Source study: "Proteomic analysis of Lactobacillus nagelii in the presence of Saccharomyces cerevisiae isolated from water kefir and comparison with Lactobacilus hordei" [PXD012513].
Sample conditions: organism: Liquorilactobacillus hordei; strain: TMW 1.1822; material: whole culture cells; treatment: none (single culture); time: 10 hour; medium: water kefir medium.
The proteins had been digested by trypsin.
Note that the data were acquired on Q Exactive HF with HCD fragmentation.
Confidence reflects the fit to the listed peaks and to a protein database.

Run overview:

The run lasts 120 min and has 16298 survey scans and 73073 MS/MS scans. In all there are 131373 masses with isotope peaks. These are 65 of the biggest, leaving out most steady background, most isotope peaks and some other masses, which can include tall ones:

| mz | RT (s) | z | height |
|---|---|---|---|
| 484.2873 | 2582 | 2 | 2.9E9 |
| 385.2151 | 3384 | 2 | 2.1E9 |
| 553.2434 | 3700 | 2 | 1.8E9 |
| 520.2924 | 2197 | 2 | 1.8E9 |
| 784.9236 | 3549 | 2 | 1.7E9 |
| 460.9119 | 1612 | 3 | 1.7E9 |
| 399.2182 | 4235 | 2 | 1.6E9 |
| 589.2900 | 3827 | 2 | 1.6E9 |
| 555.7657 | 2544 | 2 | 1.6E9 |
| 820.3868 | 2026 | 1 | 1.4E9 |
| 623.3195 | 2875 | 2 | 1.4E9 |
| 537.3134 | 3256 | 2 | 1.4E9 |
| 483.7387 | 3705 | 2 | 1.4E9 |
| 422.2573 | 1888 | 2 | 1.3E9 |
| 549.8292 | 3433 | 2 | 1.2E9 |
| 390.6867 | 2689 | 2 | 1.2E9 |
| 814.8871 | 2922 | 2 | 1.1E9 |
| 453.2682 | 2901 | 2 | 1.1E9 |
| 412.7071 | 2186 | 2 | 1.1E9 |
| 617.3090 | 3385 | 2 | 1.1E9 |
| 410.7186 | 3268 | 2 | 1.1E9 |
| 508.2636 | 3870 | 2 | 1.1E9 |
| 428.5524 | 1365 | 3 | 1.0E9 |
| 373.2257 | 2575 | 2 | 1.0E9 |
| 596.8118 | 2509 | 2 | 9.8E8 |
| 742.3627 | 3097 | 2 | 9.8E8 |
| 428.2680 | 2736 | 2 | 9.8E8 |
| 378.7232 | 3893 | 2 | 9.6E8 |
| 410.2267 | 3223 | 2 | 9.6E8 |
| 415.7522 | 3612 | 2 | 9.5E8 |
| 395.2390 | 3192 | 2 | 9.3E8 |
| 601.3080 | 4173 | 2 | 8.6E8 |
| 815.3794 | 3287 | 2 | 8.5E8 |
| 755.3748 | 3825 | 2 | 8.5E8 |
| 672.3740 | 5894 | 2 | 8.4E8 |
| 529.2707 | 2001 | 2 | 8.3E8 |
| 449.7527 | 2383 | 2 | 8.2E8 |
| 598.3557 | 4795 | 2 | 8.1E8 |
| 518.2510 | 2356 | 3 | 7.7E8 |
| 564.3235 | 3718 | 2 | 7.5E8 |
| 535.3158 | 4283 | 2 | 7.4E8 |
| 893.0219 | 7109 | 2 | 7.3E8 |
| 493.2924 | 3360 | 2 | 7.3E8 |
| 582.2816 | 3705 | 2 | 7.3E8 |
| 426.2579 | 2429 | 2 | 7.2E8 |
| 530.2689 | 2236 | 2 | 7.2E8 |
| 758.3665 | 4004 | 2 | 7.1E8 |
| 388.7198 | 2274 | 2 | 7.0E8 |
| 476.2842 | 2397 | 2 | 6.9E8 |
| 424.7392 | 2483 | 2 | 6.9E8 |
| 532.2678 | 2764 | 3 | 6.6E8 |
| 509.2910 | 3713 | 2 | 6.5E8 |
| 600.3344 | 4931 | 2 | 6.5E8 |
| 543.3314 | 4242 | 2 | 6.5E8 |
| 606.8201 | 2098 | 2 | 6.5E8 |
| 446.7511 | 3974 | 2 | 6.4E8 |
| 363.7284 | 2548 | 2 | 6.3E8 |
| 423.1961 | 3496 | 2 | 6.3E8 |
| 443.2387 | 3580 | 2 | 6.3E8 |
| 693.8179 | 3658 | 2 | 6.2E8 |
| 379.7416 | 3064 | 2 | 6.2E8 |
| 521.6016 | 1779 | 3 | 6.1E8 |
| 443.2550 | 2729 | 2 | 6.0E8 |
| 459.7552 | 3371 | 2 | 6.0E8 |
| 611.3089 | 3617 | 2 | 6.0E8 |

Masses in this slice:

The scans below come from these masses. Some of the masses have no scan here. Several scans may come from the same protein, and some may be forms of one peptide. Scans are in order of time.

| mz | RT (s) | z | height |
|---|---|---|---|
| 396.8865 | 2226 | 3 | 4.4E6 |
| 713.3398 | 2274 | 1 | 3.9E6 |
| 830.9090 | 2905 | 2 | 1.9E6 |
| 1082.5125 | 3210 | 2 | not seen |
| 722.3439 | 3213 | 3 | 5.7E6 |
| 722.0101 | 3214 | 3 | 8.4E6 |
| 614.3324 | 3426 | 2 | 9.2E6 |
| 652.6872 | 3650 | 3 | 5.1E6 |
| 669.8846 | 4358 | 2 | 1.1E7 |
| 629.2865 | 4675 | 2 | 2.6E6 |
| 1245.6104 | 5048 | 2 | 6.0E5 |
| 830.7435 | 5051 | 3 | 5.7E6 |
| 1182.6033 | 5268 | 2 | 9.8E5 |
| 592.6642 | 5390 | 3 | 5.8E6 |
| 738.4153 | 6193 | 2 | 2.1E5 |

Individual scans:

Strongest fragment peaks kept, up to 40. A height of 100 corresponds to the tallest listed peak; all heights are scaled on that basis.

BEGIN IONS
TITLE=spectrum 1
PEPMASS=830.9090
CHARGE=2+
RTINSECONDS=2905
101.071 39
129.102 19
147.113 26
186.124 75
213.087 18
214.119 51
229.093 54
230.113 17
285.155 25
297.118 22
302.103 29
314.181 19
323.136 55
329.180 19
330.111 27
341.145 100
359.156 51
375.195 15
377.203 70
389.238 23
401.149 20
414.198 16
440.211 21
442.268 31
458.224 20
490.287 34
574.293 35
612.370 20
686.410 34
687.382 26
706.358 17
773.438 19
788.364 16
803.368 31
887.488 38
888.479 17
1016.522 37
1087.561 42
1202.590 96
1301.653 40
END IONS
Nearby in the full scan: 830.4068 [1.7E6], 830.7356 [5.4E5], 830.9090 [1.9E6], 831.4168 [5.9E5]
First choice: ETQVDAENSPVITEK at M+1 - almost certain, 99%
Assignments:
| m/z | ion |
|---|---|
| 101.07 | imm Q |
| 129.10 | y1-H2O |
| 147.11 | y1 |
| 213.09 | b2-H2O |
| 230.11 | int. TQ |
| 329.18 | int. TQV |
| 341.15 | b3-H2O |
| 359.16 | b3 |
| 377.20 | y3 |
| 414.20 | int. QVDA |
| 440.21 | b4-H2O |
| 458.22 | b4 |
| 490.29 | y4 |
| 686.41 | y6 |
| 706.36 | y13-H2O^2 |
| 773.44 | y7 |
| 887.49 | y8 |
| 1016.52 | y9 |
| 1087.56 | y10 |
| 1202.59 | y11 |
| 1301.65 | y12 |

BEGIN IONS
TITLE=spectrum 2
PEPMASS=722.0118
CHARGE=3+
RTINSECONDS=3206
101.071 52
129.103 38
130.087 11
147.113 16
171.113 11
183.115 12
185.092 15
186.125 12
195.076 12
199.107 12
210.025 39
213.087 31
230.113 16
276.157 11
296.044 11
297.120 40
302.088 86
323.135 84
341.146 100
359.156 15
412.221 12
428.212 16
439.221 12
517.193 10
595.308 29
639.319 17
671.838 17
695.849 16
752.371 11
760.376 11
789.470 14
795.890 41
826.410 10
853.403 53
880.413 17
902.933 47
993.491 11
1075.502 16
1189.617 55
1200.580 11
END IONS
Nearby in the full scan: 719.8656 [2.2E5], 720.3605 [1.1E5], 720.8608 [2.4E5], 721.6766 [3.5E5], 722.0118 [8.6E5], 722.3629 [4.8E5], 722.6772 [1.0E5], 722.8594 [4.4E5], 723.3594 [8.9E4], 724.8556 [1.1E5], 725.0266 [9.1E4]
First choice: ETQVDAENSPVITEKDMEK at M+1 - almost certain, 99%
Assignments:
| m/z | ion |
|---|---|
| 101.07 | imm Q |
| 129.10 | y1-H2O |
| 130.09 | y1-NH3 |
| 147.11 | y1 |
| 185.09 | int. SP |
| 213.09 | b2-H2O |
| 230.11 | int. TQ |
| 276.16 | y2 |
| 341.15 | b3-H2O |
| 359.16 | b3 |
| 595.31 | y10^2 |
| 695.85 | y12^2 |
| 760.38 | y13^2 |
| 795.89 | y14^2 |
| 853.40 | y15^2 |
| 880.41 | y7 |
| 902.93 | y16^2 |
| 993.49 | y8 |
| 1189.62 | y10 |

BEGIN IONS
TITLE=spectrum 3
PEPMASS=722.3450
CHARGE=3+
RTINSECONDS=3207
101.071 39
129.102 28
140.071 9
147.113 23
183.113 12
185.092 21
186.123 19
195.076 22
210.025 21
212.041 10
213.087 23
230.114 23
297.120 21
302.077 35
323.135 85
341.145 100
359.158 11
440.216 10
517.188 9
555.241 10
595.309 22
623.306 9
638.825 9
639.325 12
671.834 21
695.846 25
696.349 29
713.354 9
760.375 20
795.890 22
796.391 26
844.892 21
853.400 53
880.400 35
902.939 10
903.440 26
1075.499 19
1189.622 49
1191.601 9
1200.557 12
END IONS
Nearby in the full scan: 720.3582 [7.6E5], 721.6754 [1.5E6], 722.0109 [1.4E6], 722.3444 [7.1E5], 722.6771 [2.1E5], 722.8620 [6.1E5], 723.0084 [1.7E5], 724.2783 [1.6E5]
First choice: ETQVDAENSPVITEKDMEK at M+2 - almost certain, 99%
Assignments:
| m/z | ion |
|---|---|
| 101.07 | imm Q |
| 129.10 | y1-H2O |
| 147.11 | y1 |
| 185.09 | int. SP |
| 213.09 | b2-H2O |
| 230.11 | int. TQ |
| 341.15 | b3-H2O |
| 359.16 | b3 |
| 440.22 | b4-H2O |
| 555.24 | b5-H2O |
| 595.31 | y10^2 |
| 638.83 | y11^2 |
| 639.33 | y11^2 M+1 |
| 695.85 | y12^2 |
| 696.35 | y12^2 M+1 |
| 760.38 | y13^2 |
| 795.89 | y14^2 |
| 796.39 | y14^2 M+1 |
| 844.89 | y15-NH3^2 |
| 853.40 | y15^2 |
| 880.40 | y7 |
| 902.94 | y16^2 |
| 903.44 | y16^2 M+1 |
| 1189.62 | y10 |

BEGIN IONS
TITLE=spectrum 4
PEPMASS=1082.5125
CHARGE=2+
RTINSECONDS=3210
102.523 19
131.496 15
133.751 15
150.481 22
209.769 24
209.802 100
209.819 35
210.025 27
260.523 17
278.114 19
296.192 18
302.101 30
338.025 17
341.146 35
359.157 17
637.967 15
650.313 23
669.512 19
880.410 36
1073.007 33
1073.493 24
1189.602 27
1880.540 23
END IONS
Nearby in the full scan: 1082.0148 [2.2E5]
First choice: ETQVDAENSPVITEKDMEK at M+1 - about even, 60%
Assignments:
| m/z | ion |
|---|---|
| 341.15 | b3-H2O |
| 359.16 | b3 |
| 650.31 | y5 |
| 880.41 | y7 |
| 1073.01 | precursor-H2O^2 |
| 1073.49 | precursor-NH3^2 |
| 1189.60 | y10 |

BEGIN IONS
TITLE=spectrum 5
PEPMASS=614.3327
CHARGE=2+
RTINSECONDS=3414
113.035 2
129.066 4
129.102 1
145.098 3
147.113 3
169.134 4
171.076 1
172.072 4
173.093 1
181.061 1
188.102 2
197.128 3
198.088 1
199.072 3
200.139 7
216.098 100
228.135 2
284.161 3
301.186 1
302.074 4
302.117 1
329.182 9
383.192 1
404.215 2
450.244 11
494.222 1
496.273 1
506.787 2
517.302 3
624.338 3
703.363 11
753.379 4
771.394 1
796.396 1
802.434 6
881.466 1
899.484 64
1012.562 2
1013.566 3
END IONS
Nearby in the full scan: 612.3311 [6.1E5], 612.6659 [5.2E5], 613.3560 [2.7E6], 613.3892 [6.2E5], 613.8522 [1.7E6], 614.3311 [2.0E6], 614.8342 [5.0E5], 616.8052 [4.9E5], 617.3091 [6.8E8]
First choice: TNIPVGELQEK - almost certain, 99%
Assignments:
| m/z | ion |
|---|---|
| 129.10 | y1-H2O |
| 147.11 | y1 |
| 169.13 | int. PV-CO |
| 188.10 | a2 |
| 197.13 | int. PV |
| 198.09 | b2-H2O |
| 199.07 | b2-NH3 |
| 200.14 | int. NI-CO |
| 216.10 | b2 |
| 228.14 | int. NI |
| 301.19 | a3 |
| 329.18 | b3 |
| 383.19 | int. PVGE |
| 404.22 | y3 |
| 450.24 | y8^2 |
| 506.79 | y9^2 |
| 517.30 | y4 |
| 624.34 | int. PVGELQ |
| 703.36 | y6 |
| 802.43 | y7 |
| 881.47 | y8-H2O |
| 899.48 | y8 |
| 1012.56 | y9 |

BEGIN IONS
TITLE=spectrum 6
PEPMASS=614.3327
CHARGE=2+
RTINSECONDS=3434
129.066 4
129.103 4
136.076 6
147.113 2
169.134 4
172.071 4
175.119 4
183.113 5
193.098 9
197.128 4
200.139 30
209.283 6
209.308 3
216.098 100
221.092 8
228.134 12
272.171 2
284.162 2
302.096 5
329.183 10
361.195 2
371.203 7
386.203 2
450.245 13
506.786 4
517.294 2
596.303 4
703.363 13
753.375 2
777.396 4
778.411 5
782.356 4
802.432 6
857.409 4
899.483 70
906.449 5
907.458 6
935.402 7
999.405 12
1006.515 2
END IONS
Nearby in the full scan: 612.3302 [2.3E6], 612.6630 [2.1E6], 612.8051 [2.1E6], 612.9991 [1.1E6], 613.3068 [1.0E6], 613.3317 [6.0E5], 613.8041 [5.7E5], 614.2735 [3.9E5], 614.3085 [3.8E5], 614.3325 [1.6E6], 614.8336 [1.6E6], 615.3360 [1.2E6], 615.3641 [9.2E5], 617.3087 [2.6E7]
The same precursor as scan 5 and at about the same time. Recurring here: scan 5's b3, y1, y4, y6, y7, y8, y8^2 and y9^2.
First choice: TNIPVGELQEK - almost certain, 99%
Assignments:
| m/z | ion |
|---|---|
| 129.10 | y1-H2O |
| 147.11 | y1 |
| 169.13 | int. PV-CO |
| 197.13 | int. PV |
| 200.14 | int. NI-CO |
| 216.10 | b2 |
| 228.13 | int. NI |
| 329.18 | b3 |
| 386.20 | y3-H2O |
| 450.25 | y8^2 |
| 506.79 | y9^2 |
| 517.29 | y4 |
| 703.36 | y6 |
| 802.43 | y7 |
| 899.48 | y8 |

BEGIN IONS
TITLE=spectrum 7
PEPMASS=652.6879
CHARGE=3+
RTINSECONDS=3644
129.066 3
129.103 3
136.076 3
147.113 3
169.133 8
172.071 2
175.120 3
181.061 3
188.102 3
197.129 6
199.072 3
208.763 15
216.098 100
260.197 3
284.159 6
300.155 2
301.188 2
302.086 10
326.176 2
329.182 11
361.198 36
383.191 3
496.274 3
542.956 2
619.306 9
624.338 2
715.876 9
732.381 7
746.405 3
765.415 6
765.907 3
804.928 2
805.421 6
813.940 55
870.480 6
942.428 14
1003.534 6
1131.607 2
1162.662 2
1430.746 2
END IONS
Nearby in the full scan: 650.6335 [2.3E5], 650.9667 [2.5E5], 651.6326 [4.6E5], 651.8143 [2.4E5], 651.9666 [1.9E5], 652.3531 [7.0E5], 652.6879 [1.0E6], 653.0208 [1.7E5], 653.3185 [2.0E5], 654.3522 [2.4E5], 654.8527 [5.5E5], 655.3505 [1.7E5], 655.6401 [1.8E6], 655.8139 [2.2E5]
First choice: TNIPVGELQEKEQTQLK at M+1 - almost certain, 99%
Assignments:
| m/z | ion |
|---|---|
| 129.10 | y1-H2O |
| 147.11 | y1 |
| 169.13 | int. PV-CO |
| 188.10 | a2 |
| 197.13 | int. PV |
| 199.07 | b2-NH3 |
| 216.10 | b2 |
| 260.20 | y2 |
| 300.16 | int. GEL |
| 301.19 | a3 |
| 329.18 | b3 |
| 383.19 | int. PVGE |
| 496.27 | int. PVGEL |
| 624.34 | int. PVGELQ |
| 715.88 | y12^2 |
| 746.41 | y6 |
| 765.42 | y13^2 |
| 804.93 | y14-H2O^2 |
| 805.42 | y14-NH3^2 |
| 813.94 | y14^2 |
| 870.48 | y15^2 |
| 1003.53 | y8 |
| 1131.61 | y9 |
| 1430.75 | y12 |

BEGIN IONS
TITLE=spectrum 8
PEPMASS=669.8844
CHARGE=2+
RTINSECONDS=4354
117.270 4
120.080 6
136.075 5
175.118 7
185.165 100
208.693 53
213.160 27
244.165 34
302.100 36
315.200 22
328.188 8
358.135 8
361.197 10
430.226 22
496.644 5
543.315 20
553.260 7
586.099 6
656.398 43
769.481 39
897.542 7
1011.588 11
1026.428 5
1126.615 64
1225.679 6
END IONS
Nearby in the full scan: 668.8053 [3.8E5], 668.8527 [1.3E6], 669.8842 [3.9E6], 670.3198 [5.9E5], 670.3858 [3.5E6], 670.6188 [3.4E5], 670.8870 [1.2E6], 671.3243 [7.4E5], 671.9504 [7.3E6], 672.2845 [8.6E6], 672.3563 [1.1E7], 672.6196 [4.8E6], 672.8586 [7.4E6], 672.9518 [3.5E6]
First choice: LVDNQIIIDAPK - almost certain, 99%
Assignments:
| m/z | ion |
|---|---|
| 185.17 | a2 |
| 213.16 | b2 |
| 244.17 | y2 |
| 315.20 | y3 |
| 328.19 | b3 |
| 358.14 | int. DNQ |
| 430.23 | y4 |
| 543.32 | y5 |
| 553.26 | b5-NH3 |
| 656.40 | y6 |
| 769.48 | y7 |
| 897.54 | y8 |
| 1011.59 | y9 |
| 1126.62 | y10 |
| 1225.68 | y11 |

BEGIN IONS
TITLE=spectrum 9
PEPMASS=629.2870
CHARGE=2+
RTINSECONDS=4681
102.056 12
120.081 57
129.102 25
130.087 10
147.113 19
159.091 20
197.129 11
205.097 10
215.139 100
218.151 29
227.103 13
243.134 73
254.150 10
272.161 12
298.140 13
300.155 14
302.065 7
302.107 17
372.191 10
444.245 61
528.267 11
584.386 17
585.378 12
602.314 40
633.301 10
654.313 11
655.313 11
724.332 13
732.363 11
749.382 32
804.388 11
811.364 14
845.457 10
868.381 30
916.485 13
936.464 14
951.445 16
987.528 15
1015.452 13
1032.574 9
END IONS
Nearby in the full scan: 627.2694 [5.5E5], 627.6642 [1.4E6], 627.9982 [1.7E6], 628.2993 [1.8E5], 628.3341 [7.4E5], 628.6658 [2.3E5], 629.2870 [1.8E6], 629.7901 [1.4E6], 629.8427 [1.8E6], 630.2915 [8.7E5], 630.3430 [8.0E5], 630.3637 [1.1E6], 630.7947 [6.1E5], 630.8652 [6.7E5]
First choice: ELFGSSDSM[Oxidation]LR - about even, 55%
Assignments:
| m/z | ion |
|---|---|
| 102.06 | a1 |
| 120.08 | imm F |
| 215.14 | a2 |
| 243.13 | b2 |
| 372.19 | b3-H2O |
| 724.33 | y6 |
| 804.39 | y8-CH4SO |
| 811.36 | y7 |
| 868.38 | y8 |
| 1015.45 | y9 |
Probable co-eluting peptide: ASIAALVHDYAK (2+, m/z 629.84): y1 147.11, y2 218.15, b3 272.16, y5 633.30, y6 732.36, y7 845.46, y8 916.49, y9 987.53

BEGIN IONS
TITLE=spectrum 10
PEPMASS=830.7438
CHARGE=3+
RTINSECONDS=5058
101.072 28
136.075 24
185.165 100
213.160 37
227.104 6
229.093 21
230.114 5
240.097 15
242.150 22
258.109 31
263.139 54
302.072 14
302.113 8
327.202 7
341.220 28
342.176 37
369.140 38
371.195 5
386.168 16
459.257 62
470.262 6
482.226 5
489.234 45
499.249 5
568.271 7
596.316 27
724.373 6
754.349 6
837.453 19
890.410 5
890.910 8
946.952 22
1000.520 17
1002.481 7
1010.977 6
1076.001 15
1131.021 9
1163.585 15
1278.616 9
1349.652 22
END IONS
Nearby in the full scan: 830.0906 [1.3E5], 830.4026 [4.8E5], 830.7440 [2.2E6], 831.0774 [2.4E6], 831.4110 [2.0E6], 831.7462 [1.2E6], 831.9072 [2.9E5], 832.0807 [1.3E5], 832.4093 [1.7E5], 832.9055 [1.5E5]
First choice: VIQEQLEDSVADYYLQHPNTK - almost certain, 99%
Assignments:
| m/z | ion |
|---|---|
| 101.07 | imm Q |
| 136.08 | imm Y |
| 185.17 | a2 |
| 213.16 | b2 |
| 230.11 | int. QE-CO |
| 240.10 | int. QE-H2O |
| 242.15 | int. IQ |
| 258.11 | int. QE |
| 341.22 | b3 |
| 371.20 | int. IQE |
| 386.17 | int. QEQ |
| 459.26 | y4 |
| 470.26 | b4 |
| 499.25 | int. IQEQ |
| 596.32 | y5 |
| 724.37 | y6 |
| 837.45 | y7 |
| 890.41 | y15^2 |
| 890.91 | y15^2 M+1 |
| 946.95 | y16^2 |
| 1000.52 | y8 |
| 1002.48 | y17-NH3^2 |
| 1010.98 | y17^2 |
| 1131.02 | y19-NH3^2 |
| 1163.59 | y9 |
| 1278.62 | y10 |
| 1349.65 | y11 |

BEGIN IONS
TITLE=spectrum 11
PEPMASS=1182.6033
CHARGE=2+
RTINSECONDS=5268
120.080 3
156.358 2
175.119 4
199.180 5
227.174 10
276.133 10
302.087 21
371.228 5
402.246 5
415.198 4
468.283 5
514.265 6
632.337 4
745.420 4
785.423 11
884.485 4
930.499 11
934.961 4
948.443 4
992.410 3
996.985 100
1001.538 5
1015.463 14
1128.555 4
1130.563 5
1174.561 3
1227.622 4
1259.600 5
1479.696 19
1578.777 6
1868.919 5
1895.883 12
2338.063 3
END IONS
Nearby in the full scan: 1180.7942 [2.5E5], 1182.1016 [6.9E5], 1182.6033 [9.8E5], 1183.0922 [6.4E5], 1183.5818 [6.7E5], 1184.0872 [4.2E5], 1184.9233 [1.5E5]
First choice: LIGSPPGYVGYEEAGQLTEQVR at M+1 - almost certain, 99%
Assignments:
| m/z | ion |
|---|---|
| 175.12 | y1 |
| 199.18 | a2 |
| 227.17 | b2 |
| 371.23 | b4 |
| 402.25 | y3 |
| 415.20 | int. PPGY |
| 468.28 | b5 |
| 514.27 | y4-NH3 |
| 632.34 | y5 |
| 745.42 | y6 |
| 785.42 | b8 |
| 884.49 | b9 |
| 930.50 | y8 |
| 996.99 | y18^2 |
| 1001.54 | y9 |
| 1130.56 | y10 |
| 1479.70 | y13 |
| 1578.78 | y14 |

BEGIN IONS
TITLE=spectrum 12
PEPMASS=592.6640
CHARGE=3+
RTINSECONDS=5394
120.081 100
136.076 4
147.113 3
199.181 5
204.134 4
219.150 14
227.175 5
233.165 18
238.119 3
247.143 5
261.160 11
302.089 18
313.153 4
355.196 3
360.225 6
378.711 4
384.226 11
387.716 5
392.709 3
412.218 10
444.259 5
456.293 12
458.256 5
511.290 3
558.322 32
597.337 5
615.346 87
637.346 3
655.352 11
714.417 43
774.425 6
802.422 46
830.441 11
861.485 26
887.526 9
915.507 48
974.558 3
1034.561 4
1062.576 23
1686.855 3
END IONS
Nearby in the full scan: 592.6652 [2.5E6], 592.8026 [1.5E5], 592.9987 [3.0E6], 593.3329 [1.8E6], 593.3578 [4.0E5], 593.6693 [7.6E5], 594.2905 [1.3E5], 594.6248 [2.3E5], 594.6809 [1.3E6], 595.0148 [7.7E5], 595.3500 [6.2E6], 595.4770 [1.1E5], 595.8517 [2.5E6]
First choice: SGRPIGSFLFVGPTGVGK - almost certain, 99%
Assignments:
| m/z | ion |
|---|---|
| 120.08 | imm F |
| 147.11 | y1 |
| 204.13 | y2 |
| 219.15 | int. FV-CO |
| 233.17 | int. FL-CO |
| 247.14 | int. FV |
| 261.16 | int. FL |
| 313.15 | int. GPTG |
| 355.20 | int. PIGS |
| 360.23 | y4 |
| 392.71 | b8-H2O^2 |
| 412.22 | int. PTGVG |
| 458.26 | b9^2 |
| 558.32 | y6 |
| 597.34 | y7-H2O |
| 615.35 | y7 |
| 637.35 | b7-H2O |
| 655.35 | b7 |
| 714.42 | y8 |
| 774.43 | a8 |
| 802.42 | b8 |
| 861.49 | y9 |
| 915.51 | b9 |
| 1062.58 | b10 |

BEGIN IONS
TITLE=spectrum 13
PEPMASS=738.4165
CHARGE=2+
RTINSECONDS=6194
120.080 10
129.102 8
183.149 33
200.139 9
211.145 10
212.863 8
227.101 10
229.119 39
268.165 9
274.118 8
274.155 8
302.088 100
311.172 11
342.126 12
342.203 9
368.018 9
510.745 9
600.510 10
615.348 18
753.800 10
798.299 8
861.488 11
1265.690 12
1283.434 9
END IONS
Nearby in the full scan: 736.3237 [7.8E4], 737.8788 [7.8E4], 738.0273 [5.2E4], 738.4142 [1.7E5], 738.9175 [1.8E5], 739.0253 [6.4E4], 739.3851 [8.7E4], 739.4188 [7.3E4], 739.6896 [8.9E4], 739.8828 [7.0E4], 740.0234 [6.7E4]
First choice: PIGSFLFVGPTGVGK - highly likely, 90%
Assignments:
| m/z | ion |
|---|---|
| 120.08 | imm F |
| 129.10 | y1-H2O |
| 183.15 | a2 |
| 211.15 | b2 |
| 268.17 | b3 |
| 615.35 | b6 |
| 861.49 | b8 |
| 1265.69 | y13 |

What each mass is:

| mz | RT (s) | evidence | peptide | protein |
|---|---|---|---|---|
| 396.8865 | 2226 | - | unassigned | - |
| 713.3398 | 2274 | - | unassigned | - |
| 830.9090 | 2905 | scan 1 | ETQVDAENSPVITEK at M+1 | ATP-dependent Clp protease ATP-binding subunit (A0A3S6QQH0) |
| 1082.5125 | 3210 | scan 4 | ETQVDAENSPVITEKDMEK at M+1 (uncertain) | ATP-dependent Clp protease ATP-binding subunit (A0A3S6QQH0), if the peptide is right |
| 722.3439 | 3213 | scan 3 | ETQVDAENSPVITEKDMEK at M+2 | ATP-dependent Clp protease ATP-binding subunit (A0A3S6QQH0) |
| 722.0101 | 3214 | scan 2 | ETQVDAENSPVITEKDMEK at M+1 | ATP-dependent Clp protease ATP-binding subunit (A0A3S6QQH0) |
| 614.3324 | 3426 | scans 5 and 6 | TNIPVGELQEK | ATP-dependent Clp protease ATP-binding subunit (A0A3S6QQH0) |
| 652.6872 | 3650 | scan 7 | TNIPVGELQEKEQTQLK at M+1 | ATP-dependent Clp protease ATP-binding subunit (A0A3S6QQH0) |
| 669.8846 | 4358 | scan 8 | LVDNQIIIDAPK | ATP-dependent Clp protease ATP-binding subunit (A0A3S6QQH0) |
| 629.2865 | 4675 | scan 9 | ELFGSSDSM[Oxidation]LR (uncertain) | ATP-dependent Clp protease ATP-binding subunit (A0A3S6QQH0), if the peptide is right |
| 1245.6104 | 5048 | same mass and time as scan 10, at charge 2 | VIQEQLEDSVADYYLQHPNTK | ATP-dependent Clp protease ATP-binding subunit (A0A3S6QQH0) |
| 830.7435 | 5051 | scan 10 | VIQEQLEDSVADYYLQHPNTK | ATP-dependent Clp protease ATP-binding subunit (A0A3S6QQH0) |
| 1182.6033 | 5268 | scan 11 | LIGSPPGYVGYEEAGQLTEQVR at M+1 | ATP-dependent Clp protease ATP-binding subunit (A0A3S6QQH0) |
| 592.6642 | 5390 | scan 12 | SGRPIGSFLFVGPTGVGK | ATP-dependent Clp protease ATP-binding subunit (A0A3S6QQH0) |
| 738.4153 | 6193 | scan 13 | PIGSFLFVGPTGVGK | ATP-dependent Clp protease ATP-binding subunit (A0A3S6QQH0) |

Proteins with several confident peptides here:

- Scans 1, 2, 3, 5, 6, 7, 8, 10, 11, 12 and 13: 9 peptides of ATP-dependent Clp protease ATP-binding subunit (BSQ49_08760, A0A3S6QQH0, Liquorilactobacillus hordei). These scans cover residues 387-405, 411-427, 461-478, 513-534, 688-708 and 714-725 of its 735 residues. Scans 4 and 9 may belong here too.